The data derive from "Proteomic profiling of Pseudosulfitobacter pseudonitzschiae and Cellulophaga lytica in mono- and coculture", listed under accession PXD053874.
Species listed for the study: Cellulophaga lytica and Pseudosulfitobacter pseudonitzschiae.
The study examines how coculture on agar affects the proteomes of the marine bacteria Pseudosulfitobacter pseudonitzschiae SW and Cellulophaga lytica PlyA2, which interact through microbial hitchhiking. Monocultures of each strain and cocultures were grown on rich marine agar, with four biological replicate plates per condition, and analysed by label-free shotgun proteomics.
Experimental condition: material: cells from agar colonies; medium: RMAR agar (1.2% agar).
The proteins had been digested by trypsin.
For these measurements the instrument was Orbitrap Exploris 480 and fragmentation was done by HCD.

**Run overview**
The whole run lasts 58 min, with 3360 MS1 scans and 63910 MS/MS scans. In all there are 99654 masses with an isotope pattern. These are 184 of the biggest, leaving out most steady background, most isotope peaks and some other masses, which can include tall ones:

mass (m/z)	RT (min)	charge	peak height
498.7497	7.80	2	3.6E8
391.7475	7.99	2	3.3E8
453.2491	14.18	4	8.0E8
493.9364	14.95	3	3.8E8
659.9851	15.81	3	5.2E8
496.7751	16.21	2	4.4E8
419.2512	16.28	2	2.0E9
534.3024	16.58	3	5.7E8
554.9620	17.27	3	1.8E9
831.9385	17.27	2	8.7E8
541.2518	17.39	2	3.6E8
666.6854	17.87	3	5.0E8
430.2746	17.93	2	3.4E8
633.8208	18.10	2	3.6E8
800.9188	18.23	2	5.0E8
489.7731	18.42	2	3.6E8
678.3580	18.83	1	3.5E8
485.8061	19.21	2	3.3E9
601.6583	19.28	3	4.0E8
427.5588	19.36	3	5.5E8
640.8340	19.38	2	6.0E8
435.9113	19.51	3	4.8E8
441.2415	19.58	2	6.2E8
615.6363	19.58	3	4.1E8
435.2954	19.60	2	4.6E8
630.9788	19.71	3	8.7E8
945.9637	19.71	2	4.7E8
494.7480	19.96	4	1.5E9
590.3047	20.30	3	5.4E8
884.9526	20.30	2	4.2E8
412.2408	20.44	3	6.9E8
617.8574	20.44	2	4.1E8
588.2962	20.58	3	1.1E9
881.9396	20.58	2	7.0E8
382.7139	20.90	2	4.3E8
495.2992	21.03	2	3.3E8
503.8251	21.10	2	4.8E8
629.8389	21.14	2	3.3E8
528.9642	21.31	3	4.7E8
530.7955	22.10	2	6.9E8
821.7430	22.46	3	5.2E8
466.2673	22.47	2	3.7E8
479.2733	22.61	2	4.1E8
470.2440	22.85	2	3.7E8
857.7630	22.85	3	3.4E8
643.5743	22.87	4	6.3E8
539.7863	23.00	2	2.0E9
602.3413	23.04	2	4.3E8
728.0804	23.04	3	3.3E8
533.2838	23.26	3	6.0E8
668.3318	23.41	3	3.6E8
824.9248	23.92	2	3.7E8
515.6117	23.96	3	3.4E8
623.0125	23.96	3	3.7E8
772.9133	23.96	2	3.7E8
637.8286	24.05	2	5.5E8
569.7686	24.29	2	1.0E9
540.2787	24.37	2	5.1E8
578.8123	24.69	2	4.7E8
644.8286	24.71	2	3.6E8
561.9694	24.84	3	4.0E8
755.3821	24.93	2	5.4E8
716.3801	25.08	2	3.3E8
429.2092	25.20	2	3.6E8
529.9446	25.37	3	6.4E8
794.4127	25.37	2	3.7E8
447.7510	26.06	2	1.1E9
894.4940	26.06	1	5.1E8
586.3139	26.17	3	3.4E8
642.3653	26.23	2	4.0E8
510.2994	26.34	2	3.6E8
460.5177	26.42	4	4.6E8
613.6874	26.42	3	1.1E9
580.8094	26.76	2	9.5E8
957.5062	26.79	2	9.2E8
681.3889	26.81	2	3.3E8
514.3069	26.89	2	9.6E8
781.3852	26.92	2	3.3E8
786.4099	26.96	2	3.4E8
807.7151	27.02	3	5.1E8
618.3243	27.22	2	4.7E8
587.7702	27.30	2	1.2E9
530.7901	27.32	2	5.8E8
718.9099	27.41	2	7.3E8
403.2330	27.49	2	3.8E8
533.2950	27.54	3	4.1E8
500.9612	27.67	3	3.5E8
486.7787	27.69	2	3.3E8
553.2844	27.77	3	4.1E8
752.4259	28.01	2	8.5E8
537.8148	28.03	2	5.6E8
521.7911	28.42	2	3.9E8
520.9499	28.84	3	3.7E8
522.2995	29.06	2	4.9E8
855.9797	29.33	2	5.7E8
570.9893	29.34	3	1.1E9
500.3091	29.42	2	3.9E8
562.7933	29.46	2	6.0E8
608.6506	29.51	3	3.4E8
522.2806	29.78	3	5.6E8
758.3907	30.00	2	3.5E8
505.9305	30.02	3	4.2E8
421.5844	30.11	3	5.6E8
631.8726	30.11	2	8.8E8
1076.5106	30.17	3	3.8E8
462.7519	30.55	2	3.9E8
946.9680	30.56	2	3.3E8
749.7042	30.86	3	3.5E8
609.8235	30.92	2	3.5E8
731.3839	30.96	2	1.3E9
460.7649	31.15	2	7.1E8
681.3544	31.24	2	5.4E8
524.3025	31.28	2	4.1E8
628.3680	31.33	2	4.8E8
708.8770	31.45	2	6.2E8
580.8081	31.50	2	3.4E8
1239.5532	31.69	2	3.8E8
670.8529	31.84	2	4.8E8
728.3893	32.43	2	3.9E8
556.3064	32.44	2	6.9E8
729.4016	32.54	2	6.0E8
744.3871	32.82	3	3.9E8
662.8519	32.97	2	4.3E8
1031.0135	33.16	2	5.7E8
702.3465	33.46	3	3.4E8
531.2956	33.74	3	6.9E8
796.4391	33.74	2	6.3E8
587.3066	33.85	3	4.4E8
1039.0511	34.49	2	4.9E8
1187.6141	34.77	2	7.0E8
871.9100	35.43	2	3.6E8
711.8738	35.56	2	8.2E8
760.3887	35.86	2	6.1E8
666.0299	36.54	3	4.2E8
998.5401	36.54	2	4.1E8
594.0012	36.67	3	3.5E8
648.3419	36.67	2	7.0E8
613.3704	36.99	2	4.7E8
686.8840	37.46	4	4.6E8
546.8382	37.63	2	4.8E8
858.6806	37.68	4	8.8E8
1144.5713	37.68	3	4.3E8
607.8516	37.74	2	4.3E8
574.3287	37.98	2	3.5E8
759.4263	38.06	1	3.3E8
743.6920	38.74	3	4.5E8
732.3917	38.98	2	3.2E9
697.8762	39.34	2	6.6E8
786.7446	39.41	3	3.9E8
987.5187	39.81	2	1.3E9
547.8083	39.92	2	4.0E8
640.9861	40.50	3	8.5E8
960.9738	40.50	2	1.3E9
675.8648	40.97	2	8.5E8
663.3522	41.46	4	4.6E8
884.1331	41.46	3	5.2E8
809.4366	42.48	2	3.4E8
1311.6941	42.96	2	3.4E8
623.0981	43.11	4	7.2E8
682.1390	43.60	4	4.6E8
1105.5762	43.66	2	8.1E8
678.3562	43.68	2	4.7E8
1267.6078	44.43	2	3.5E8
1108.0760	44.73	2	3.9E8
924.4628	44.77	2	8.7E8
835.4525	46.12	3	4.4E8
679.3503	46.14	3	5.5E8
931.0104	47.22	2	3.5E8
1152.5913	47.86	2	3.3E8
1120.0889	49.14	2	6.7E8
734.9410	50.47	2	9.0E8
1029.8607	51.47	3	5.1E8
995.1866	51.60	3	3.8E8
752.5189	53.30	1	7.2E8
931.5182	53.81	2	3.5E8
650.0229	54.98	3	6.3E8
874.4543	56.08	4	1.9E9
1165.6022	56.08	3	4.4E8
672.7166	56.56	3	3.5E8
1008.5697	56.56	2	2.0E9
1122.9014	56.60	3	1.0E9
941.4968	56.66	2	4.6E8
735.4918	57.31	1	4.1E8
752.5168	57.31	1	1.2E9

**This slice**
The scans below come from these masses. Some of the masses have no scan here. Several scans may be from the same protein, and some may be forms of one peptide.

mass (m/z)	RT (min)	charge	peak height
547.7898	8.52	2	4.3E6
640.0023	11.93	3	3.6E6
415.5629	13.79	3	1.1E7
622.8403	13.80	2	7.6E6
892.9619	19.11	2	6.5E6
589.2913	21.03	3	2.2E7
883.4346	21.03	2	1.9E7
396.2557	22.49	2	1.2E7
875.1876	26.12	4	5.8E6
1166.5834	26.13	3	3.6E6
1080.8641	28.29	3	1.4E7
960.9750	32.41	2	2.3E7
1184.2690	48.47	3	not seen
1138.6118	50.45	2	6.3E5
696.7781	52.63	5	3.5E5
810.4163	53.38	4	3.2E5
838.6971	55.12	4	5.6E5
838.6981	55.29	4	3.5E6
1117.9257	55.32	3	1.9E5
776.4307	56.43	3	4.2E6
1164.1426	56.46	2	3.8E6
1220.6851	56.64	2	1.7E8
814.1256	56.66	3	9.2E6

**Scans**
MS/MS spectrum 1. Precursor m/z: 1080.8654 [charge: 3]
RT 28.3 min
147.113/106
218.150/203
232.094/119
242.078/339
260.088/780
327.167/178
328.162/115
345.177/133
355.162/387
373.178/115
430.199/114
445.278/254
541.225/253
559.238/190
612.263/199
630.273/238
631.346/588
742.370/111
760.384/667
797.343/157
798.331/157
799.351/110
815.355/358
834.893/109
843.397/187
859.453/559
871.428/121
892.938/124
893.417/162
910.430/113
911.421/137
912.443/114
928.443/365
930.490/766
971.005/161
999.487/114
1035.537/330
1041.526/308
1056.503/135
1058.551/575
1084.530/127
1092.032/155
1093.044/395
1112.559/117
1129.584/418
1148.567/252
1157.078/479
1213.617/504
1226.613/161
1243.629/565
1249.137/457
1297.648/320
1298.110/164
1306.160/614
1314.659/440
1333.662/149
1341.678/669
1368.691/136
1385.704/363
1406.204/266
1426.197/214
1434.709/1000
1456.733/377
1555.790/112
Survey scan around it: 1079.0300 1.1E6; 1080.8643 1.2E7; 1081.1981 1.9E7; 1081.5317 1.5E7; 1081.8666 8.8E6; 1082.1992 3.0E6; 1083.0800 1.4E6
Peaks accounted for: y1 +K 147.113; y2 +A 218.150; y4 +NI 445.278; y6 +GE 631.346; y7 +E 760.384; y8 +V 859.453; y9 +A 930.490; y10 +Q 1058.551; y11 +A 1129.584; y12 +N 1243.629; y13 +A 1314.659; y14 +A 1385.704; y15 +A 1456.733; y19++ 971.005; y20++ +E 1035.537; y21++ +D 1093.044; y22++ +Q 1157.078; y23++ +L 1213.617; y24++ +A 1249.137; y25++ +N 1306.160; y26++ +A 1341.678; y27++ +E 1406.204; y28++ +G 1434.709; b3 +DGS 260.088; b5 +IG 430.199; b6 +E 559.238; b7 +A 630.273; b9 +NA 815.355; b10 +L 928.443; b11 +Q 1056.503; b16++ 843.397; b20++ 999.487; b22++ +NA 1092.032; y7-H2O 742.370; y10-NH3 1041.526; y11-NH3 1112.559; y12-NH3 1226.613; y13-NH3 1297.648; y14-NH3 1368.691; y21-NH3++ 1084.530; y22-NH3++ 1148.567; y28-NH3++ 1426.197; b3-H2O 242.078; b4-H2O 355.162; b6-H2O 541.225; b7-H2O 612.263; b9-H2O 797.343; b9-NH3 798.331; b10-H2O 910.430; b10-NH3 911.421; a3 232.094; internal-AAAN 328.162
Best hit: DGSIGEANALQDERTQVAAANAQAVEGENIAK
ID confidence: 0.99
From: Band 7 protein (Celly_1033, F0REQ7)

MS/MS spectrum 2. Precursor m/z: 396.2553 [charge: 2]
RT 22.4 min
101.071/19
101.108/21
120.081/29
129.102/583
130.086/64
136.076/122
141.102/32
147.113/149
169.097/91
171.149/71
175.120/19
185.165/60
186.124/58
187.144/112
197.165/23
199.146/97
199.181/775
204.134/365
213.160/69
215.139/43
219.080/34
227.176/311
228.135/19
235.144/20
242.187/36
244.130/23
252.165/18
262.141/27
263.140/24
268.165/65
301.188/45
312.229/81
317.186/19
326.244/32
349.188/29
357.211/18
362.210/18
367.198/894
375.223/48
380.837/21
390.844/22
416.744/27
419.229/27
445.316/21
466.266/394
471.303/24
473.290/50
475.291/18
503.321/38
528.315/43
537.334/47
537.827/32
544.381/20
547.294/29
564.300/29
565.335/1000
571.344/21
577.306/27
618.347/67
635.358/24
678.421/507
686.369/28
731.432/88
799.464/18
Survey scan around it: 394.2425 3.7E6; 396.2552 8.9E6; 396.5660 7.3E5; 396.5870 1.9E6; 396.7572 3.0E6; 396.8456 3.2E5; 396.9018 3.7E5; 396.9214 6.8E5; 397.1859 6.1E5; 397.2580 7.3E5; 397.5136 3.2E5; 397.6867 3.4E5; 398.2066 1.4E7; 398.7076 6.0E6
Peaks accounted for: y1 +K 147.113; y2 +G 204.134; y3 +Y 367.198; y4 +V 466.266; y5 +V 565.335; y6 +L 678.421; b2 +IL 227.176; b3 +V 326.244; y1-H2O 129.102; y1-NH3 130.086; y2-H2O 186.124; y3-H2O 349.188; a2 199.181; internal-VV-CO 171.149; internal-LV-CO 185.165; internal-VV 199.146; internal-LV 213.160; internal-VY-CO 235.144; internal-VY 263.140; internal-LVV 312.229; internal-VVY 362.210; internal-VVYG 419.229; internal-LVVY 475.291; immonium K 101.108; immonium Y 136.076
Best hit: ILVVYGK
ID confidence: 0.98
From: Band 7 protein (Celly_1033, F0REQ7)

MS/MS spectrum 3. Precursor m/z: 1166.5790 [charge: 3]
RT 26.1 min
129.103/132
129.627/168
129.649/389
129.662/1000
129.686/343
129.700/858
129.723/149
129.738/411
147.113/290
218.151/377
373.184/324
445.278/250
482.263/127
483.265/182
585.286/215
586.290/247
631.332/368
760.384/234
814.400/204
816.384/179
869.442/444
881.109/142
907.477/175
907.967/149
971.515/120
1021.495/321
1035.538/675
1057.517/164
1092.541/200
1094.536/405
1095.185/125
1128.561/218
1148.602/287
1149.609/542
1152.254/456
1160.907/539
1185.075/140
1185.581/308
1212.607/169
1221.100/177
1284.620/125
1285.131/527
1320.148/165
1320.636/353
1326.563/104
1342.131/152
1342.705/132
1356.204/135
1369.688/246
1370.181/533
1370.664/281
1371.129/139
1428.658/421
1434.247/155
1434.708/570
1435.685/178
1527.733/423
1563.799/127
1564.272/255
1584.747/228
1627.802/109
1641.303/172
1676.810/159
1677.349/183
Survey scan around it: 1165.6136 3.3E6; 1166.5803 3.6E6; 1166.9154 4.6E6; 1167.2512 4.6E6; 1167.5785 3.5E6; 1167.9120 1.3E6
Against scan 1, the neutral mass is about 257.14 Da heavier. The peaks in common include that scan's y1, y2, y4, y6, y7, y20++ and y28++. Moved by the same mass: scan 1's b6 to 816.384 (b8 here), b10 to 1185.581 (b12 here).
Peaks accounted for: y1 +K 147.113; y2 +A 218.151; y4 +NI 445.278; y6 +GE 631.332; y7 +E 760.384; y20++ 1035.538; y28++ 1434.708; b3 +TRD 373.184; b8 816.384; b12 1185.581; b14 +QD 1428.658; b19++ 1021.495; b21++ +AA 1092.541; b23++ +AN 1185.075; b25++ +AQ 1284.620; b26++ +A 1320.148; b27++ +V 1369.688; y1-H2O 129.103; precursor-NH3+++ 1160.907; b27++ iso1 1370.181
Best hit: TRDGSIGEANALQDERTQVAAANAQAVEGENIAK
ID confidence: 0.90
From: Band 7 protein (Celly_1033, F0REQ7)

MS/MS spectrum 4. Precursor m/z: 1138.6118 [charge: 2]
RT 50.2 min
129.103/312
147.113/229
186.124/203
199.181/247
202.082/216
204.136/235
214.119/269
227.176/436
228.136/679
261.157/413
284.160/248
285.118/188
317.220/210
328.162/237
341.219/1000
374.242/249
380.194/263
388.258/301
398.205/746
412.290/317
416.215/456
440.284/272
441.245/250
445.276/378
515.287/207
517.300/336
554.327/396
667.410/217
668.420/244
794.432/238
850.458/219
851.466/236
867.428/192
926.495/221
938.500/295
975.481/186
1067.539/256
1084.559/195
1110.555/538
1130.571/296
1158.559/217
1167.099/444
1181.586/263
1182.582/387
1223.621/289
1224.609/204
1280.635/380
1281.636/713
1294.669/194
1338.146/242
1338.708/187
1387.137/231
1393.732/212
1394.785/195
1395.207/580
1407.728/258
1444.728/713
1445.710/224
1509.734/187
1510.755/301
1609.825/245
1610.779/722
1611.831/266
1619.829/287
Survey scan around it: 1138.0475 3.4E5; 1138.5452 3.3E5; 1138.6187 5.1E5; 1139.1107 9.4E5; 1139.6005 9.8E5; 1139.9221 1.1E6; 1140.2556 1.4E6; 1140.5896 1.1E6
Peaks accounted for: y1 +K 147.113; y2 +G 204.136; y3 +L 317.220; y4 +A 388.258; y5 +E 517.300; y8 +GYI 850.458; y11 +DES 1181.586; y12 +V 1280.635; y13 +I 1393.732; y15 +TD 1609.825; b2 +LI 227.176; b3 +N 341.219; b4 +V 440.284; b5 +N 554.327; b6 +I 667.410; y1-H2O 129.103; y2-H2O 186.124; a2 199.181; internal-NVN 328.162; internal-INVN 441.245; y8 iso1 851.466
Best hit: LINVNITDIVDESGYIEALGK
ID confidence: 0.99
From: Band 7 protein (Celly_1033, F0REQ7)
Looks chimeric with: INSTLVNNDILGTLTNNPDQKLEDMFAAINK (3+), giving b2 228.136; y2 261.157; y3 374.242; b4 416.215; y4 445.276; y12 1407.728

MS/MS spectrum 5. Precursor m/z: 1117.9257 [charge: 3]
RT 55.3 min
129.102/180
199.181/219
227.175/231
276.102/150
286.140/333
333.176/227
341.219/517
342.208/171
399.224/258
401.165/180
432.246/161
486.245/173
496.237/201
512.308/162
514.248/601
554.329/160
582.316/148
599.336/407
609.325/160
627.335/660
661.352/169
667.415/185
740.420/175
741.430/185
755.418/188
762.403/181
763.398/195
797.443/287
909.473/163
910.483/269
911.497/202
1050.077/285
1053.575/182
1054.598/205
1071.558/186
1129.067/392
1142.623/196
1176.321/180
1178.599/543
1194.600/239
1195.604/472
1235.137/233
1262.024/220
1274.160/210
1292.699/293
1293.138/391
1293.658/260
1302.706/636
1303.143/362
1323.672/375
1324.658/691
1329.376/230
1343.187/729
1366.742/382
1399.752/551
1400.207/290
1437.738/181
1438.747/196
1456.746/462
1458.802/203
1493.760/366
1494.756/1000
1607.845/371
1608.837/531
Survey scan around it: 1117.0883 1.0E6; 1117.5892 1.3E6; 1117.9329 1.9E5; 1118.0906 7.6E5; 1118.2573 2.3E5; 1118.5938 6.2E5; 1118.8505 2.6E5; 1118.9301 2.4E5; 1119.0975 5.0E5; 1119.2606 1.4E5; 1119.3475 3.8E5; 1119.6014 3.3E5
Against scan 4, the neutral mass is about 1075.55 Da heavier. Recurring here: scan 4's b2, b3, b5 and b6.
Peaks accounted for: y21++ 1071.558; y22++ +D 1129.067; y23++ +V 1178.599; y24++ +I 1235.137; y26++ +TD 1343.187; y28++ +NI 1456.746; b2 +LI 227.175; b3 +N 341.219; b5 +VN 554.329; b6 +I 667.415; a2 199.181
Best hit: LINVNITDIVDESGYIEALGKEAAAHAINAAR
ID confidence: 0.90
From: Band 7 protein (Celly_1033, F0REQ7)

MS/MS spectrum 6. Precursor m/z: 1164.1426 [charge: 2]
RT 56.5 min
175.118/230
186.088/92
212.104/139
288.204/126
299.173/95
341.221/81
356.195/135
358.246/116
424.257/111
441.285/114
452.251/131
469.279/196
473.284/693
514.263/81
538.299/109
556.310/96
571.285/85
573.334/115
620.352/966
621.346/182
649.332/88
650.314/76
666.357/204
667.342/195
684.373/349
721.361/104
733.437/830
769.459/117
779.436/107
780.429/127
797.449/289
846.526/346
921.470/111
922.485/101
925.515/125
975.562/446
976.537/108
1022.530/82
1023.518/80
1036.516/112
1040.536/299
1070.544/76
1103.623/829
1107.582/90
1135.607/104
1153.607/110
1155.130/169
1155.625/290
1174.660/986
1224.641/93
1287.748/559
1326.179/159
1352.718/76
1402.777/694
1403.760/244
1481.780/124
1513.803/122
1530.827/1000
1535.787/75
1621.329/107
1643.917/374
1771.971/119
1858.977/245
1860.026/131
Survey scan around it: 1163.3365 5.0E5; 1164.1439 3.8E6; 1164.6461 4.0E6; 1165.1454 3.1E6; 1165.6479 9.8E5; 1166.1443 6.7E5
Peaks accounted for: y1 +R 175.118; y2 +L 288.204; y4 +GQ 473.284; y5 +F 620.352; y6 +I 733.437; y7 +I 846.526; y8 +E 975.562; y9 +Q 1103.623; y10 +A 1174.660; y11 +L 1287.748; y12 +D 1402.777; y13 +Q 1530.827; y14 +I 1643.917; y15 +Q 1771.971; y16 +S 1858.977; y18++ +GQ 1022.530; y20++ +GL 1107.582; b4 341.221; b5 +Q 469.279; b6 +S 556.310; b7 +Q 684.373; b8 +I 797.449; b9 +Q 925.515; b10 +D 1040.536; b11 +L 1153.607; b12 +A 1224.641; b13 +Q 1352.718; b14 +E 1481.780; y13-NH3 1513.803; b5-NH3 452.251; b6-H2O 538.299; b7-H2O 666.357; b7-NH3 667.342; b8-H2O 779.436; b8-NH3 780.429; b10-NH3 1023.518; b11-H2O 1135.607; a5 441.285; a8 769.459; precursor-H2O++ 1155.130; precursor-NH3++ 1155.625; internal-GQ 186.088; internal-LGQ 299.173; internal-GLGQ 356.195
Best hit: LGLGQSQIQDLAQEIIFGQLR
ID confidence: 0.99
From: Band 7 protein (Celly_1033, F0REQ7)

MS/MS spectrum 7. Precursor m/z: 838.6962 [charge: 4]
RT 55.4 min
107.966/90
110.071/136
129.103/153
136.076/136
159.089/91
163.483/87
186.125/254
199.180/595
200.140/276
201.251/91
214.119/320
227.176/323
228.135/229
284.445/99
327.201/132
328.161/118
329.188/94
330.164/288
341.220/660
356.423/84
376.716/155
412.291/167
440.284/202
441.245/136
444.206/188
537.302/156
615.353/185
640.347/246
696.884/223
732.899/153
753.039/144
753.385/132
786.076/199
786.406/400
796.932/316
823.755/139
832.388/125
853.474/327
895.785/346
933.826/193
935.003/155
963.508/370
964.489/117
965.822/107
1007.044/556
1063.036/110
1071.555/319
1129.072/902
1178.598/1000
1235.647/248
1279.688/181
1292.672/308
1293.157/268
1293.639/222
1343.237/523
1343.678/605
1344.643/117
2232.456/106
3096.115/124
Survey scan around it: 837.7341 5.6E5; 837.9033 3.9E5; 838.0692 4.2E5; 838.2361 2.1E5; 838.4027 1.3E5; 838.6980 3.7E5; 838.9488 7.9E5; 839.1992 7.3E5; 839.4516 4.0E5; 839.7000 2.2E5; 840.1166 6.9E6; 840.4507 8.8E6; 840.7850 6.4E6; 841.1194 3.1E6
Same neutral mass as scan 5, in a different charge state and at about the same time. The peaks in common include that scan's b2, b3, y21++, y22++ and y23++.
Peaks accounted for: y6 615.353; y7++ +H 376.716; y13 1279.688; y13++ 640.347; y14++ +L 696.884; y16++ +EA 796.932; y17++ +I 853.474; y18++ +Y 935.003; y19++ +G 963.508; y20++ +S 1007.044; y21++ +E 1071.555; y22++ +D 1129.072; y22+++ 753.039; y23++ +V 1178.598; y23+++ 786.076; y24+++ +I 823.755; y25++ +D 1292.672; y26+++ +T 895.785; b2 +LI 227.176; b3 +N 341.220; b4 +V 440.284; y21-NH3++ 1063.036; b5-NH3 537.302; a2 199.180; a4 412.291; internal-GK 186.125; internal-IN-CO 200.140; internal-NV 214.119; internal-IN 228.135; internal-INV 327.201; internal-NVN 328.161; internal-ITD 330.164; internal-INVN 441.245; internal-NITD 444.206; immonium H 110.071; immonium Y 136.076; y23+++ iso1 786.406
Best hit: LINVNITDIVDESGYIEALGKEAAAHAINAAR
ID confidence: 0.99
From: Band 7 protein (Celly_1033, F0REQ7)

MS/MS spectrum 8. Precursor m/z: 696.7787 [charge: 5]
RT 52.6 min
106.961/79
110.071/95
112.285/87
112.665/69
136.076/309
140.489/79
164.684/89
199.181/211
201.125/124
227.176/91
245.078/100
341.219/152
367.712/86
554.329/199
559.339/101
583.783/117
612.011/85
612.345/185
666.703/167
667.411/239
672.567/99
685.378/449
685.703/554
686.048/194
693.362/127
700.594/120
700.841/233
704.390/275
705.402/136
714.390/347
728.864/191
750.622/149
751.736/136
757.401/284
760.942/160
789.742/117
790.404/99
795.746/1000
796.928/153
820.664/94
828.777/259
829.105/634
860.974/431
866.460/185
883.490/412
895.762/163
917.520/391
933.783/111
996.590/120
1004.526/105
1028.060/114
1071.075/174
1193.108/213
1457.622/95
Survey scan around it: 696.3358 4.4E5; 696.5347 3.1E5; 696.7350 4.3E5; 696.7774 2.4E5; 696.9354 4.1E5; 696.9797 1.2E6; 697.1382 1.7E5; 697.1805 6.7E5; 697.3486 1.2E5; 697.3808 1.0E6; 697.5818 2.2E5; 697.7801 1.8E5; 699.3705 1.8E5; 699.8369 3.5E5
Against scan 7, the neutral mass is about 128.10 Da heavier. Shared peaks include scan 7's b2 and b3. Shifted by that mass, divided by the ion's charge: scan 7's y13++ to 704.390 (y14++ here), y14++ to 760.942 (y15++ here), y16++ to 860.974 (y17++ here), y17++ to 917.520 (y18++ here), y20++ to 1071.075 (y21++ here).
Peaks accounted for: y5 559.339; y14++ 704.390; y15++ +L 760.942; y17++ +EA 860.974; y18++ +I 917.520; y18+++ 612.011; y20+++ +GY 685.378; y21++ +S 1071.075; y21+++ 714.390; y22+++ +E 757.401; y23++ +D 1193.108; y23+++ 795.746; y24+++ +V 828.777; y25+++ +I 866.460; b2 +LI 227.176; b3 +N 341.219; b5 +VN 554.329; b6 +I 667.411; b8 +TD 883.490; b9 +I 996.590; a2 199.181; precursor-NH3^5 693.362; internal-DE 245.078; immonium H 110.071; immonium Y 136.076; y18+++ iso1 612.345; y24+++ iso1 829.105
Best hit: LINVNITDIVDESGYIEALGKEAAAHAINAARK
ID confidence: 0.90
From: Band 7 protein (Celly_1033, F0REQ7)

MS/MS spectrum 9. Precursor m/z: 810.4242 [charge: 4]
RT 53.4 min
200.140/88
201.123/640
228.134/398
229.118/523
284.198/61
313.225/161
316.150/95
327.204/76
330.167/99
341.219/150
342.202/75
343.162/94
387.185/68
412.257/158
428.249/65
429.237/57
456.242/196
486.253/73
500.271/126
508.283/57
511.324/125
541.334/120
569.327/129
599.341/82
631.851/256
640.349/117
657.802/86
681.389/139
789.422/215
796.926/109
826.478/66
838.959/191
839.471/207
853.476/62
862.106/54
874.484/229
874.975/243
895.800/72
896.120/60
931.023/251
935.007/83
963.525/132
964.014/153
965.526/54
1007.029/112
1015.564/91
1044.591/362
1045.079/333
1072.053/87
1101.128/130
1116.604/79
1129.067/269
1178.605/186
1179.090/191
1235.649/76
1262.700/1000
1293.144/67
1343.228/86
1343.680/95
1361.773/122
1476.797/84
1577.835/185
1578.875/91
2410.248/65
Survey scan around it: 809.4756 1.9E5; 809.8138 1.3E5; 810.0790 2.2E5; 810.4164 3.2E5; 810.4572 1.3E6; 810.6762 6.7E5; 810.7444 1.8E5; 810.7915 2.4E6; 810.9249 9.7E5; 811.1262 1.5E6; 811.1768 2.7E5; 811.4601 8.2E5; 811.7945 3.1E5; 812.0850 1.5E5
Against scan 5, the neutral mass is about 113.09 Da lighter. Shared peaks include scan 5's y22++ and y23++. Shifted by that mass: scan 5's b3 to 228.134 (b2 here).
Peaks accounted for: y10 965.526; y13++ +GKE 640.349; y16++ +EAL 796.926; y17++ +I 853.476; y17+++ 569.327; y18++ +Y 935.007; y19++ +G 963.525; y20++ +S 1007.029; y22++ +DE 1129.067; y23++ +V 1178.605; y25+++ +DI 862.106; y26+++ +T 895.800; b2 +IN 228.134; b3 +V 327.204; a2 200.140
Best hit: INVNITDIVDESGYIEALGKEAAAHAINAAR
ID confidence: 0.90
From: Band 7 protein (Celly_1033, F0REQ7)

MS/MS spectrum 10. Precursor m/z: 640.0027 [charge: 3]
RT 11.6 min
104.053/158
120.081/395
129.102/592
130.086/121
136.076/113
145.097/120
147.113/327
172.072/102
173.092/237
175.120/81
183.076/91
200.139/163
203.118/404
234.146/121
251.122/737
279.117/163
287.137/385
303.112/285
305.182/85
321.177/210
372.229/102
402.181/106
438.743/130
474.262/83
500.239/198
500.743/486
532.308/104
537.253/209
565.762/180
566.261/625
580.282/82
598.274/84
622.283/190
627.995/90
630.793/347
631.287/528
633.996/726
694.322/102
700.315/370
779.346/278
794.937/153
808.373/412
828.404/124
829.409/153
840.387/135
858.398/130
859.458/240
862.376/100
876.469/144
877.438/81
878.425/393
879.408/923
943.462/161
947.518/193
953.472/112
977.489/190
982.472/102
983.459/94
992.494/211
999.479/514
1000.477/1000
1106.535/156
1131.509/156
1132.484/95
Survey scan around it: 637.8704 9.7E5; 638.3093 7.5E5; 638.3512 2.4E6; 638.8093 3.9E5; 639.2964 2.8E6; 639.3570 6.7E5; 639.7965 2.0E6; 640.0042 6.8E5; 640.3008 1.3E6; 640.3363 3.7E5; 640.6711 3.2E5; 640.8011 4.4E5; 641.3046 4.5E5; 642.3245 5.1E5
Peaks accounted for: y1 +K 147.113; y3 +SA 305.182; y5 +VQ 532.308; y8++ +SEK 438.743; y9 +A 947.518; y9++ 474.262; y15++ 794.937; y16++ +E 859.458; b8 858.398; y1-H2O 129.102; y1-NH3 130.086; y2-H2O 200.139; b2-H2O 183.076; b8-H2O 840.387; b9-H2O 953.472; b17-H2O++ 877.438; a2 173.092; precursor-H2O+++ 633.996
Best hit: EAEAERTAIASEKVQSAK
ID confidence: 0.90
From: Band 7 protein (Celly_1033, F0REQ7)
Looks chimeric with: TANIANNNYQR (2+), giving y1 175.120; b3 287.137; y4 580.282; y5 694.322; y6 808.373; y7 879.408; y8 992.494; y9 1106.535

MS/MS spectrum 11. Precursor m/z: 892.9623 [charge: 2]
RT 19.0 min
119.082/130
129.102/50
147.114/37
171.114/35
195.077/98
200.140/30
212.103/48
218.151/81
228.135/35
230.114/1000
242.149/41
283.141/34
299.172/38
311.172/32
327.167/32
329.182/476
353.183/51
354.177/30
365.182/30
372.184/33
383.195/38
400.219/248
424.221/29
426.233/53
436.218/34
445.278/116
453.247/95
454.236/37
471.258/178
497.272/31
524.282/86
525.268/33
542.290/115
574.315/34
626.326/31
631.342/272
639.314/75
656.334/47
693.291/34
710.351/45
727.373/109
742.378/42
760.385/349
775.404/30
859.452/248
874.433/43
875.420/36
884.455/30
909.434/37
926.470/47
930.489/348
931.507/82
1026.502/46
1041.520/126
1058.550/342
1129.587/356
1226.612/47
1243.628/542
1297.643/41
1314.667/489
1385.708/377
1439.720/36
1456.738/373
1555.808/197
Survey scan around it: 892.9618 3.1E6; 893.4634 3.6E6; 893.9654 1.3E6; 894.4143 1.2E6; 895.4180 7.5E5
Compared with scan 1, this peptide measures about 1455.66 Da lighter. Shared peaks include scan 1's y8, y9, y10, y11, y12, y13, y14 and y15.
Peaks accounted for: y1 +K 147.114; y2 +A 218.151; y4 +NI 445.278; y5 +E 574.315; y6 +G 631.342; y7 +E 760.385; y8 +V 859.452; y9 +A 930.489; y10 +Q 1058.550; y11 +A 1129.587; y12 +N 1243.628; y13 +A 1314.667; y14 +A 1385.708; y15 +A 1456.738; y16 +V 1555.808; b2 +TQ 230.114; b3 +V 329.182; b4 +A 400.219; b5 +A 471.258; b6 +A 542.290; b7 +N 656.334; b8 +A 727.373; b10 +QA 926.470; y1-H2O 129.102; y2-H2O 200.140; y7-H2O 742.378; y10-NH3 1041.520; y12-NH3 1226.612; y13-NH3 1297.643; y15-NH3 1439.720; b2-H2O 212.103; b3-H2O 311.172; b4-NH3 383.195; b5-H2O 453.247; b6-H2O 524.282; b6-NH3 525.268; b7-NH3 639.314; b8-NH3 710.351; precursor-NH3++ 884.455; internal-VA 171.114; internal-QV 228.135; internal-VAA 242.149; internal-QVA 299.172
Best hit: TQVAAANAQAVEGENIAK
ID confidence: 0.99
From: Band 7 protein (Celly_1033, F0REQ7)

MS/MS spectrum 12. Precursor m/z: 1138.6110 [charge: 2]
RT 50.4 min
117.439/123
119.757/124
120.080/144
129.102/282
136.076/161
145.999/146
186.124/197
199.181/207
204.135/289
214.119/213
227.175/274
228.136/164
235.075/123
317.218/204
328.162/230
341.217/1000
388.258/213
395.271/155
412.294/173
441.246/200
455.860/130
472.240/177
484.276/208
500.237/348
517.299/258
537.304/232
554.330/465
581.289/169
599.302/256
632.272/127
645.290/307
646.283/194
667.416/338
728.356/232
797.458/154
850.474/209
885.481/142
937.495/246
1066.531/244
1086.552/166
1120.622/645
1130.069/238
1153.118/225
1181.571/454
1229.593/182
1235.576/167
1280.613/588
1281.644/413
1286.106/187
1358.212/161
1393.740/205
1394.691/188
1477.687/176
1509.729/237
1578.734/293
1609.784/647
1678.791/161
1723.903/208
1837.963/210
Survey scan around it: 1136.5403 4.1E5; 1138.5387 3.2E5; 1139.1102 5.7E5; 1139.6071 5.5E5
Same precursor as scan 4 and at about the same time. The peaks in common include scan 4's y2, y3, y4, y5, y8, y11, y12 and y13.
Peaks accounted for: y2 +GK 204.135; y3 +L 317.218; y4 +A 388.258; y5 +E 517.299; y8 +GYI 850.474; y9 +S 937.495; y10 +E 1066.531; y11 +D 1181.571; y12 +V 1280.613; y13 +I 1393.740; y15 +TD 1609.784; b2 +LI 227.175; b3 +N 341.217; b5 +VN 554.330; b6 +I 667.416; y1-H2O 129.102; y2-H2O 186.124; b5-NH3 537.304; a2 199.181; precursor-NH3++ 1130.069; internal-NV 214.119; internal-IN 228.136; internal-NVN 328.162; internal-INVN 441.246; immonium Y 136.076
Best hit: LINVNITDIVDESGYIEALGK
ID confidence: 0.99
From: Band 7 protein (Celly_1033, F0REQ7)

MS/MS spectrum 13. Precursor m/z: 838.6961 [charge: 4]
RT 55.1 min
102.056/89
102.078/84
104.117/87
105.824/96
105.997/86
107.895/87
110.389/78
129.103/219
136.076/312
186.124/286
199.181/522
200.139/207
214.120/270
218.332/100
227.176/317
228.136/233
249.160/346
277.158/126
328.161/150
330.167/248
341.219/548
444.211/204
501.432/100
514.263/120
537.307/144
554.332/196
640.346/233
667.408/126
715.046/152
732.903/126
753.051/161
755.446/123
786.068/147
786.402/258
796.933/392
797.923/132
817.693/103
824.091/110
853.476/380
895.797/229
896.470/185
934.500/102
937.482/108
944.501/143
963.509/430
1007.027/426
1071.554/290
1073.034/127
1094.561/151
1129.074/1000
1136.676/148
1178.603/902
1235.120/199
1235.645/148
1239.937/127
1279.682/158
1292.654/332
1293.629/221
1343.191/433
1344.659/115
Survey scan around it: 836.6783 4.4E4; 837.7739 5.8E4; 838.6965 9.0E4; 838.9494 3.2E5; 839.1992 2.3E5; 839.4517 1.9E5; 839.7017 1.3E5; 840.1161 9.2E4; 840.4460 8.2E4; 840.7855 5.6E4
The same neutral mass as scan 5, in a different charge state and at about the same time. Recurring here: that scan's b3, b5, b6, y21++, y22++, y23++, y24++ and y26++.
Peaks accounted for: y11 1094.561; y13 +GK 1279.682; y13++ 640.346; y16++ +EAL 796.933; y17++ +I 853.476; y19++ +GY 963.509; y20++ +S 1007.027; y21++ +E 1071.554; y22++ +D 1129.074; y22+++ 753.051; y23++ +V 1178.603; y23+++ 786.068; y24++ +I 1235.120; y25++ +D 1292.654; y26++ +T 1343.191; y26+++ 895.797; b2 +LI 227.176; b3 +N 341.219; b5 +VN 554.332; b6 +I 667.408; b5-NH3 537.307; a2 199.181; internal-GK 186.124; internal-IN-CO 200.139; internal-NV 214.120; internal-IN 228.136; internal-YI-CO 249.160; internal-YI 277.158; internal-NVN 328.161; internal-ITD 330.167; internal-NITD 444.211; immonium E 102.056; immonium Y 136.076; y23+++ iso1 786.402
Best hit: LINVNITDIVDESGYIEALGKEAAAHAINAAR
ID confidence: 0.90
From: Band 7 protein (Celly_1033, F0REQ7)

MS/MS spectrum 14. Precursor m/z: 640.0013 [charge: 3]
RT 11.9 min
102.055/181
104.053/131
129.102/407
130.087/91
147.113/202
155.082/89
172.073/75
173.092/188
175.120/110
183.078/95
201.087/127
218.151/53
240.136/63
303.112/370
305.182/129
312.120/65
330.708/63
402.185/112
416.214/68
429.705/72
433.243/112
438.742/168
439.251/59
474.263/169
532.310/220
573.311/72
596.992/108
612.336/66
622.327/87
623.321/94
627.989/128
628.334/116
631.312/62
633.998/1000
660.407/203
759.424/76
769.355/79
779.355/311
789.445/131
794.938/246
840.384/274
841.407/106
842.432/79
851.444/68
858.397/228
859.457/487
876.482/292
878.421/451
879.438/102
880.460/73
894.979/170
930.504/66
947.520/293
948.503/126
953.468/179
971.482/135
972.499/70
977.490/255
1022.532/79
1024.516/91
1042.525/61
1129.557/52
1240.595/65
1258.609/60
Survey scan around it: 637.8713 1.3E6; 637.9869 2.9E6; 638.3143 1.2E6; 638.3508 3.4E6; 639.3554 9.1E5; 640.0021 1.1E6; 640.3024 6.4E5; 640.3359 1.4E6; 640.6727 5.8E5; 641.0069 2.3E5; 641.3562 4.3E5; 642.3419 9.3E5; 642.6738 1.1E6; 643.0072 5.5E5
Same precursor as scan 10 and at about the same time. Shared peaks include that scan's y1, y3, y5, y8++, y9, y9++, y15++ and y16++.
Peaks accounted for: y1 +K 147.113; y2 +A 218.151; y3 +S 305.182; y4 +Q 433.243; y5 +V 532.310; y6 +K 660.407; y6++ 330.708; y7 +E 789.445; y8 +S 876.482; y8++ 438.742; y9 +A 947.520; y9++ 474.263; y14++ 759.424; y15++ +A 794.938; y16++ +E 859.457; y16+++ 573.311; y17++ +A 894.979; y17+++ 596.992; b2 +EA 201.087; b8 858.397; b8++ 429.705; b9 +I 971.482; b10 +A 1042.525; b11 +S 1129.557; b12 +E 1258.609; y1-H2O 129.102; y1-NH3 130.087; y4-NH3 416.214; y9-NH3 930.504; b2-H2O 183.078; b3-H2O 312.120; b7-H2O 769.355; b8-H2O 840.384; b9-H2O 953.468; b10-H2O 1024.516; b12-H2O 1240.595; a1 102.055; a2 173.092; precursor-H2O+++ 633.998
Best hit: EAEAERTAIASEKVQSAK
ID confidence: 0.99
From: Band 7 protein (Celly_1033, F0REQ7)
Looks chimeric with: NGMVVSDNSAASK (2+), giving b2 172.073; b3 303.112; b4 402.185; y8 779.355; y9 878.421; y10 977.490

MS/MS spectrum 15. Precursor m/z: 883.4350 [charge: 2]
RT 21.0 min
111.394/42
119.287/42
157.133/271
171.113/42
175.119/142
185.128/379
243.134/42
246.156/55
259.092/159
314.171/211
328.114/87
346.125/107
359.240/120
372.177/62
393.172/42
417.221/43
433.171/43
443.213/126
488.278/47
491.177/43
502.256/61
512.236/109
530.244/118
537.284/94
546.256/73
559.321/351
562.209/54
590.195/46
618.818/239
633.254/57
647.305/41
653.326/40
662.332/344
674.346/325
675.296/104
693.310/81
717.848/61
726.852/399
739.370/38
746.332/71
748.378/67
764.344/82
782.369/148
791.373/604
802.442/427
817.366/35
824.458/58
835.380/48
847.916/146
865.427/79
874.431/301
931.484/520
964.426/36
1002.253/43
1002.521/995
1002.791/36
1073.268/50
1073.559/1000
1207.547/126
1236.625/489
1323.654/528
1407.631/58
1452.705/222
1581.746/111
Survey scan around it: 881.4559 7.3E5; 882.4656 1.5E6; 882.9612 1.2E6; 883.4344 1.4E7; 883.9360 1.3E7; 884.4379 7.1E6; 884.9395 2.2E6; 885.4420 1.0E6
Peaks accounted for: y1 +R 175.119; y2 +A 246.156; y3 +L 359.240; y4 +E 488.278; y5 +A 559.321; y6 +D 674.346; y7 +K 802.442; y8 +E 931.484; y9 +A 1002.521; y10 +A 1073.559; y10++ 537.284; y11 +Y 1236.625; y11++ 618.818; y12 +S 1323.654; y12++ 662.332; y13 +E 1452.705; y13++ 726.852; y14 +E 1581.746; y14++ 791.373; y15++ +L 847.916; b2 +AL 185.128; b3 +E 314.171; b4 +E 443.213; b5 +S 530.244; b6 +Y 693.310; b7 +A 764.344; b8 +A 835.380; b9 +E 964.426; b11 +KD 1207.547; b13 +AE 1407.631; y12-H2O++ 653.326; y13-H2O++ 717.848; y14-H2O++ 782.369; b5-H2O 512.236; b6-H2O 675.296; b7-H2O 746.332; b8-H2O 817.366; a2 157.133; precursor-H2O++ 874.431; internal-LE 243.134; internal-EE 259.092; internal-EES-H2O 328.114; internal-EES 346.125; internal-LEE 372.177
Best hit: ALEESYAAEKDAELAR
ID confidence: 0.99
From: Band 7 protein (Celly_1033, F0REQ7)

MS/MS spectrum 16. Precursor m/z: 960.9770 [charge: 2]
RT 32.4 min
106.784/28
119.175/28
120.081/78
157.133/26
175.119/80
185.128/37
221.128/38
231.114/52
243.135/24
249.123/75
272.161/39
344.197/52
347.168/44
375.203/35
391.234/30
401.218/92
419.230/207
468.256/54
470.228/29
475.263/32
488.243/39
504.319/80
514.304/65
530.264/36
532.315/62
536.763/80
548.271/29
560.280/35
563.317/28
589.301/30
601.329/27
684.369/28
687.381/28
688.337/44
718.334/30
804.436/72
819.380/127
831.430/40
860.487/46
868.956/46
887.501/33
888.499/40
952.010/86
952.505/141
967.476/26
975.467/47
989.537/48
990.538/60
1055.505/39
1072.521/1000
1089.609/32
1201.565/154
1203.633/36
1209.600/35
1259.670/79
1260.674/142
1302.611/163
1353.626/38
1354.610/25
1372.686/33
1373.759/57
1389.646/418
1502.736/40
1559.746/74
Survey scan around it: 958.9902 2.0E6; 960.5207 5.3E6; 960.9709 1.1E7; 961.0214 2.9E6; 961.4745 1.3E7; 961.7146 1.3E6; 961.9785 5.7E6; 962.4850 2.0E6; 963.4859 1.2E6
Peaks accounted for: y1 +R 175.119; y3 +AE 375.203; y5 +NA 560.280; y6 +Q 688.337; y7 +M 819.380; y9 +GV 975.467; y9++ 488.243; y10 +P 1072.521; y10++ 536.763; y11 +E 1201.565; y12 +T 1302.611; y13 +S 1389.646; y14 +I 1502.736; y15 +G 1559.746; b2 +FT 249.123; b4 +IG 419.230; b5 +I 532.315; y10-NH3 1055.505; b2-H2O 231.114; b3-H2O 344.197; b4-H2O 401.218; b5-H2O 514.304; b6-H2O 601.329; b8-H2O 831.430; a2 221.128; a4 391.234; a5 504.319; internal-TIG 272.161; immonium F 120.081
Best hit: FTIGISTEPGVMQNAAER
ID confidence: 0.99
From: Band 7 protein (Celly_1033, F0REQ7)

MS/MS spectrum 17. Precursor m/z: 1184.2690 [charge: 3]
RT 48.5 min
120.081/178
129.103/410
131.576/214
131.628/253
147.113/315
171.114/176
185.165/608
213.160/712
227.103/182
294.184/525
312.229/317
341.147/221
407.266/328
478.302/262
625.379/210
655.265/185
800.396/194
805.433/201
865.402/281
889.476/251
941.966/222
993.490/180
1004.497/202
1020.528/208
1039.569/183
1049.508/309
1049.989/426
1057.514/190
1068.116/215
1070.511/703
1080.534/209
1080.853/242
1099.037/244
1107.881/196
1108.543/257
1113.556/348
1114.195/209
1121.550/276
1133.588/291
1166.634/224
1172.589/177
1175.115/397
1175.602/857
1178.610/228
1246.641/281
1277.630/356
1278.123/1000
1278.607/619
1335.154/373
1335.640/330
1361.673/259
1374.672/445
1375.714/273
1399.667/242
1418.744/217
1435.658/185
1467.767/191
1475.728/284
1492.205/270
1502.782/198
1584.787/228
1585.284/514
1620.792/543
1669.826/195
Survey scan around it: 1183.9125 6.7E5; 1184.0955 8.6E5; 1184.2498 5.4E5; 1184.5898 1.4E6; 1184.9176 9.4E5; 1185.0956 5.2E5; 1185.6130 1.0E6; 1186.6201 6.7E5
Peaks accounted for: y1 +K 147.113; y7 805.433; y9 +SQ 1020.528; y10 +I 1133.588; y23++ 1361.673; y25++ +DI 1475.728; y27++ +SM 1584.787; y28+++ +A 1080.534; y29++ +V 1669.826; y29+++ 1113.556; b2 +LV 213.160; b3 +V 312.229; y1-H2O 129.103; a2 185.165; precursor-NH3+++ 1178.610; immonium F 120.081; y27++ iso1 1585.284
Best hit: LVVASMDIEEINNDRDKFLTNISQSVETELK
ID confidence: 0.90
From: Band 7 protein (Celly_1033, F0REQ7)

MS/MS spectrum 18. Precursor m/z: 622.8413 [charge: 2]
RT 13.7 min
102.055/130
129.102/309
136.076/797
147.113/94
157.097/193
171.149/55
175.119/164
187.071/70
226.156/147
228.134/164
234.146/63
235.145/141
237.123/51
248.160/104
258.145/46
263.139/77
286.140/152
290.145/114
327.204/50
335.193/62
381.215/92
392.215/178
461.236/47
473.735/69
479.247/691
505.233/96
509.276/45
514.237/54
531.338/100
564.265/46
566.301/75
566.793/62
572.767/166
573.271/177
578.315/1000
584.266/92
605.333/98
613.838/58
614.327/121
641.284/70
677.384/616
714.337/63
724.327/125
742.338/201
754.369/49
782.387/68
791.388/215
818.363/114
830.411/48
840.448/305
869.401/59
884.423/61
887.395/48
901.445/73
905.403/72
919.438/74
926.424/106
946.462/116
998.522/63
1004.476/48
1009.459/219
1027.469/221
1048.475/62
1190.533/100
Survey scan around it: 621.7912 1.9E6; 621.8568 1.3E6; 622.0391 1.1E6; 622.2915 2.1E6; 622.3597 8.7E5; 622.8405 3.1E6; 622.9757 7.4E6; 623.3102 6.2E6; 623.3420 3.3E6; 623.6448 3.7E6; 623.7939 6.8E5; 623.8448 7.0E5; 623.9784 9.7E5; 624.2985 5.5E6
Peaks accounted for: y1 +R 175.119; y4 +SLR 531.338; y9++ 509.276; y10++ +N 566.301; b2 +IN 228.134; b3 +V 327.204; b7 714.337; y7-NH3 830.411; y8-NH3 901.445; b4-NH3 381.215; precursor-H2O++ 613.838; precursor-NH3++ 614.327
Best hit: INVANSDSLRR
ID confidence: 0.90
From: Band 7 protein (Celly_1033, F0REQ7)
Looks chimeric with: VGEPKNEDGTYVVSGSTK (3+), giving y1 147.113; b2 157.097; y2 248.160; b3 286.140; y3 335.193; y4 392.215; y5 479.247; y6 578.315; y7 677.384; b7 754.369; y8 840.448; b8 869.401; b9 926.424; y10 998.522; b10 1027.469; b11 1190.533

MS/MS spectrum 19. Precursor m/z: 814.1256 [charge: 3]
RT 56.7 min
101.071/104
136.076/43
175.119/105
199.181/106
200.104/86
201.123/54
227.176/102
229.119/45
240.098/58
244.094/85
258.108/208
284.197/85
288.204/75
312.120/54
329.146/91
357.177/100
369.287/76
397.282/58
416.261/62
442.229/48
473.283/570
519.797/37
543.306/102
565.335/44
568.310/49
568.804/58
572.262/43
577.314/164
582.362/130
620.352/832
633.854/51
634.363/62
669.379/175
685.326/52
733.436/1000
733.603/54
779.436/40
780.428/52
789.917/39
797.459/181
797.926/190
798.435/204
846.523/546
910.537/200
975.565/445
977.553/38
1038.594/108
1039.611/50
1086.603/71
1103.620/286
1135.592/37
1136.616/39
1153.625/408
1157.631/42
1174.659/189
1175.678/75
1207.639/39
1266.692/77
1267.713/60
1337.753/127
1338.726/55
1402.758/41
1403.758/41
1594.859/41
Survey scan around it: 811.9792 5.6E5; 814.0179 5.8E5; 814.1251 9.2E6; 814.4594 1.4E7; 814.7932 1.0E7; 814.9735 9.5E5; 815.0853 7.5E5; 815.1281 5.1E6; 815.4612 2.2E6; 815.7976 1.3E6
Compared with scan 6, the neutral mass is about 113.08 Da heavier. The peaks in common include that scan's y4, y5, y6, y7, y8, y9, y10 and y12. Shifted by that mass: that scan's b5 to 582.362 (b6 here), b7 to 797.459 (b8 here), b8 to 910.537 (b9 here), b9 to 1038.594 (b10 here), b10 to 1153.625 (b11 here).
Peaks accounted for: y1 +R 175.119; y2 +L 288.204; y3 +Q 416.261; y4 +G 473.283; y5 +F 620.352; y6 +I 733.436; y7 +I 846.523; y8 +E 975.565; y9 +Q 1103.620; y10 +A 1174.659; y12 +DL 1402.758; b2 +LL 227.176; b3 +G 284.197; b4 +L 397.282; b6 +GQ 582.362; b8 +SQ 797.459; b9 +I 910.537; b10 +Q 1038.594; b11 +D 1153.625; b12 +L 1266.692; b13 +A 1337.753; b15 +QE 1594.859; y9-NH3 1086.603; y9-H2O++ 543.306; y10-NH3 1157.631; b6-NH3 565.335; b8-H2O 779.436; b8-NH3 780.428; a2 199.181; a4 369.287; internal-AQ 200.104; internal-DL-CO 201.123; internal-DL 229.119; internal-QE-H2O 240.098; internal-QD 244.094; internal-QE 258.108; internal-AQE 329.146; internal-IQD 357.177; internal-LAQE 442.229; immonium Q 101.071; y12 iso1 1403.758
Best hit: LLGLGQSQIQDLAQEIIFGQLR
ID confidence: 0.99
From: Band 7 protein (Celly_1033, F0REQ7)

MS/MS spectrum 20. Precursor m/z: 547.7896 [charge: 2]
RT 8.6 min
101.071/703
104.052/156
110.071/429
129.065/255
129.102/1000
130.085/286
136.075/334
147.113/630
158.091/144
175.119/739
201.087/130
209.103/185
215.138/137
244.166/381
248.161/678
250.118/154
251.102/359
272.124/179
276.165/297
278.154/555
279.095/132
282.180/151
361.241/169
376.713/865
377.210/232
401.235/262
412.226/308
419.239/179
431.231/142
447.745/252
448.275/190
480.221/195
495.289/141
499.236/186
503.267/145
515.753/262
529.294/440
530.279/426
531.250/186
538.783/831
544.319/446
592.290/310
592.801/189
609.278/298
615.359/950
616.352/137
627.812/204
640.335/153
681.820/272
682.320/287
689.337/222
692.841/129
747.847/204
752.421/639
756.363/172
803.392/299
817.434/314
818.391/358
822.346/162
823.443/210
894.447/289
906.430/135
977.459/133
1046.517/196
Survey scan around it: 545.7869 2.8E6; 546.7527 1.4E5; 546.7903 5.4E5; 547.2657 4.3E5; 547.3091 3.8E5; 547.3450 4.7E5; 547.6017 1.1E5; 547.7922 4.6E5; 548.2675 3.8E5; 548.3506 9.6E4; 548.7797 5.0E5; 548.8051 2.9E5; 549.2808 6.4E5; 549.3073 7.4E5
Peaks accounted for: y1 +R 175.119; y4 +NAA 431.231; y5 +I 544.319; y6 +A 615.359; y7 +H 752.421; y7++ 376.713; y8 +A 823.443; y8++ 412.226; y9++ +A 447.745; b2 +EA 201.087; b3 +A 272.124; b5 +AH 480.221; y1-NH3 158.091; precursor-H2O++ 538.783; immonium H 110.071
Best hit: EAAAHAINAAR
ID confidence: 0.99
From: Band 7 protein (Celly_1033, F0REQ7)

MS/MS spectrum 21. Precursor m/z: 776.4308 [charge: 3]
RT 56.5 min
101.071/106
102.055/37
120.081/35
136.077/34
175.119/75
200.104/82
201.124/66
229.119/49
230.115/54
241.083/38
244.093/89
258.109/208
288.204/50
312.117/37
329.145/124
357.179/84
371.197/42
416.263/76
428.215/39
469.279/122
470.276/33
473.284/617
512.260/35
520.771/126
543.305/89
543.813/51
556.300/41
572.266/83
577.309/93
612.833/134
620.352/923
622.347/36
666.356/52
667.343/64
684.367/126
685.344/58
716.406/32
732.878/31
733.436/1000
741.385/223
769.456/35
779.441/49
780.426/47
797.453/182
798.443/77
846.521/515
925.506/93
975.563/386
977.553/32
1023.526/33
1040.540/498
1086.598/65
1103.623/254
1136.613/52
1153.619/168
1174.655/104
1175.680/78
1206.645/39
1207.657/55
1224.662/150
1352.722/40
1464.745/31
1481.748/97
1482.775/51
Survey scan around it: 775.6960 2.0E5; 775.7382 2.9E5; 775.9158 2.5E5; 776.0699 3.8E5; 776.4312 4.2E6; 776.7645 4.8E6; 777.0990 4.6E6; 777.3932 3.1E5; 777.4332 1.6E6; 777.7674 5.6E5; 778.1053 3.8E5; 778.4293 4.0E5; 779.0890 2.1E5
Same neutral mass as scan 6, in a different charge state and at about the same time. Recurring here: scan 6's y2, y4, y5, y6, y7, y8, y9 and y10.
Peaks accounted for: y1 +R 175.119; y2 +L 288.204; y3 +Q 416.263; y4 +G 473.284; y5 +F 620.352; y6 +I 733.436; y7 +I 846.521; y8 +E 975.563; y9 +Q 1103.623; y10 +A 1174.655; b5 469.279; b7 +SQ 684.367; b8 +I 797.453; b9 +Q 925.506; b10 +D 1040.540; b11 +L 1153.619; b12 +A 1224.662; b13 +Q 1352.722; b14 +E 1481.748; y6-NH3 716.406; y9-NH3 1086.598; y9-H2O++ 543.305; b7-H2O 666.356; b7-NH3 667.343; b8-H2O 779.441; b8-NH3 780.426; b12-H2O 1206.645; b14-NH3 1464.745; a8 769.456; internal-AQ 200.104; internal-DL-CO 201.124; internal-DL 229.119; internal-QE-CO 230.115; internal-QD 244.093; internal-QE 258.109; internal-AQE 329.145; internal-IQD 357.179; internal-QDLA 428.215; immonium Q 101.071; immonium E 102.055; immonium F 120.081; b12-H2O iso1 1207.657
Best hit: LGLGQSQIQDLAQEIIFGQLR
ID confidence: 0.99
From: Band 7 protein (Celly_1033, F0REQ7)

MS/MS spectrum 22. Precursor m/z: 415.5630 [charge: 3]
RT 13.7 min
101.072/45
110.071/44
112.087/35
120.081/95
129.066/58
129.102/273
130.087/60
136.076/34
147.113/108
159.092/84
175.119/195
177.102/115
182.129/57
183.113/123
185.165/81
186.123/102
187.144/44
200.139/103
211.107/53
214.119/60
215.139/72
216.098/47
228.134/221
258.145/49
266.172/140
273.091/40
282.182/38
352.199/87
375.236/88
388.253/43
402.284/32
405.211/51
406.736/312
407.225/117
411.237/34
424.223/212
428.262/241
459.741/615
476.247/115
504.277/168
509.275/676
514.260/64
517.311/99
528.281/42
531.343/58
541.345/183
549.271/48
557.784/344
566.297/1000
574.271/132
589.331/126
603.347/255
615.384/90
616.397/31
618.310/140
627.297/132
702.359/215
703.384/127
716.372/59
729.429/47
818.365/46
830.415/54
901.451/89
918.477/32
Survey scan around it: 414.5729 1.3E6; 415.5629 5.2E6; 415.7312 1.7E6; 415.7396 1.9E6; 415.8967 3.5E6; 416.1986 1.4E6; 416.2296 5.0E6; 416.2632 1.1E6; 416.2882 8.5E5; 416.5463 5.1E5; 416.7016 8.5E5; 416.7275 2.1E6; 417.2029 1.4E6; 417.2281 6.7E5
The same neutral mass as scan 18, in a different charge state and at about the same time. Shared peaks include that scan's b2, y1, y9++ and y10++.
Peaks accounted for: y1 +R 175.119; y4++ +SLR 266.172; y7++ +NSD 424.223; y8 +A 918.477; y8++ 459.741; y9++ +V 509.275; y10++ +N 566.297; b2 +IN 228.134; y6-NH3 716.372; y7-NH3 830.415; y8-NH3 901.451; y10-NH3++ 557.784; b2-NH3 211.107; a2 200.139; internal-NV-CO 186.123; internal-NV 214.119; immonium R-NH3 112.087
Best hit: INVANSDSLRR
ID confidence: 0.99
From: Band 7 protein (Celly_1033, F0REQ7)

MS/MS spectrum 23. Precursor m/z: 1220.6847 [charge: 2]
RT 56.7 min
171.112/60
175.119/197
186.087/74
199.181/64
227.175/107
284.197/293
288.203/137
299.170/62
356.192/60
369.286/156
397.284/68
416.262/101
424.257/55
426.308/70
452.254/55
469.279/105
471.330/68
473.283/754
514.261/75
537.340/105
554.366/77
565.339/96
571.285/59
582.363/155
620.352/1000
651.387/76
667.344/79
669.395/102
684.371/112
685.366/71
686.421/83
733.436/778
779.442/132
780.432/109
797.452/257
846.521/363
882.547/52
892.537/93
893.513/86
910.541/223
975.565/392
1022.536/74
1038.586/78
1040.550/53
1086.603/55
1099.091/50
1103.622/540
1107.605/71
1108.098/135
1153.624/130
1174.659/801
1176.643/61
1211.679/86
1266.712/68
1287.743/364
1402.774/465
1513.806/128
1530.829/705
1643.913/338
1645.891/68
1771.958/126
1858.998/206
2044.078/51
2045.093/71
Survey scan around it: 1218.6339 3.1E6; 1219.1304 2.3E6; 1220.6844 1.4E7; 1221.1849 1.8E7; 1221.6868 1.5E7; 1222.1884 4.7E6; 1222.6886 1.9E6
Same neutral mass as scan 19, at another charge and at about the same time. Shared peaks include that scan's y4, y5, y6, y7, y8, y9, y10 and y12.
Peaks accounted for: y1 +R 175.119; y2 +L 288.203; y3 +Q 416.262; y4 +G 473.283; y5 +F 620.352; y6 +I 733.436; y7 +I 846.521; y8 +E 975.565; y9 +Q 1103.622; y10 +A 1174.659; y11 +L 1287.743; y12 +D 1402.774; y13 +Q 1530.829; y14 +I 1643.913; y15 +Q 1771.958; y16 +S 1858.998; y18 +GQ 2044.078; y18++ 1022.536; y20++ +GL 1107.605; b2 +LL 227.175; b3 +G 284.197; b4 +L 397.284; b6 +GQ 582.363; b7 +S 669.395; b8 +Q 797.452; b9 +I 910.541; b10 +Q 1038.586; b11 +D 1153.624; b12 +L 1266.712; y9-NH3 1086.603; y13-NH3 1513.806; y20-NH3++ 1099.091; b6-NH3 565.339; b7-H2O 651.387; b8-H2O 779.442; b8-NH3 780.432; b9-NH3 893.513; a2 199.181; a4 369.286; a6 554.366; a9 882.547; precursor-H2O++ 1211.679; internal-LG 171.112; internal-GQ 186.087; internal-LGQ 299.170; internal-GLGQ 356.192; y20++ iso1 1108.098; y18 iso1 2045.093
Best hit: LLGLGQSQIQDLAQEIIFGQLR
ID confidence: 0.99
From: Band 7 protein (Celly_1033, F0REQ7)

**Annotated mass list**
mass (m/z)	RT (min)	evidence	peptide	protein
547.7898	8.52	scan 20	EAAAHAINAAR	Band 7 protein (F0REQ7)
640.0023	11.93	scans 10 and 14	EAEAERTAIASEKVQSAK	Band 7 protein (F0REQ7)
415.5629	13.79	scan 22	INVANSDSLRR	Band 7 protein (F0REQ7)
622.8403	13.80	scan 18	INVANSDSLRR	Band 7 protein (F0REQ7)
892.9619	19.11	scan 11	TQVAAANAQAVEGENIAK	Band 7 protein (F0REQ7)
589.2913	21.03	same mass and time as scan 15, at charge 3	ALEESYAAEKDAELAR	Band 7 protein (F0REQ7)
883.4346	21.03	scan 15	ALEESYAAEKDAELAR	Band 7 protein (F0REQ7)
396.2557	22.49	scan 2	ILVVYGK	Band 7 protein (F0REQ7)
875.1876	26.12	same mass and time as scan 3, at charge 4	TRDGSIGEANALQDERTQVAAANAQAVEGENIAK	Band 7 protein (F0REQ7)
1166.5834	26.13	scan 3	TRDGSIGEANALQDERTQVAAANAQAVEGENIAK	Band 7 protein (F0REQ7)
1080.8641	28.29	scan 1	DGSIGEANALQDERTQVAAANAQAVEGENIAK	Band 7 protein (F0REQ7)
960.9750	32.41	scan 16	FTIGISTEPGVMQNAAER	Band 7 protein (F0REQ7)
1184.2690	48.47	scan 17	LVVASMDIEEINNDRDKFLTNISQSVETELK	Band 7 protein (F0REQ7)
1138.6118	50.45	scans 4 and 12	LINVNITDIVDESGYIEALGK	Band 7 protein (F0REQ7)
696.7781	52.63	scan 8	LINVNITDIVDESGYIEALGKEAAAHAINAARK	Band 7 protein (F0REQ7)
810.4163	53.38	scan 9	INVNITDIVDESGYIEALGKEAAAHAINAAR	Band 7 protein (F0REQ7)
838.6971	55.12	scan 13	LINVNITDIVDESGYIEALGKEAAAHAINAAR	Band 7 protein (F0REQ7)
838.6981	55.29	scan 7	LINVNITDIVDESGYIEALGKEAAAHAINAAR	Band 7 protein (F0REQ7)
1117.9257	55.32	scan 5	LINVNITDIVDESGYIEALGKEAAAHAINAAR	Band 7 protein (F0REQ7)
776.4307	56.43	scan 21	LGLGQSQIQDLAQEIIFGQLR	Band 7 protein (F0REQ7)
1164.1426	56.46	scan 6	LGLGQSQIQDLAQEIIFGQLR	Band 7 protein (F0REQ7)
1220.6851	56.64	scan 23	LLGLGQSQIQDLAQEIIFGQLR	Band 7 protein (F0REQ7)
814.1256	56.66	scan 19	LLGLGQSQIQDLAQEIIFGQLR	Band 7 protein (F0REQ7)

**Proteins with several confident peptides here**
- Scans 1, 2, 3, 4, 5, 6, 7, 8, 9, 10, 11, 12, 13, 14, 15, 16, 17, 18, 19, 20, 21, 22 and 23: 16 peptides of Band 7 protein (Celly_1033, F0REQ7). These scans cover residues 43-49, 104-174, 180-212, 218-262 and 265-298 of its 473 residues.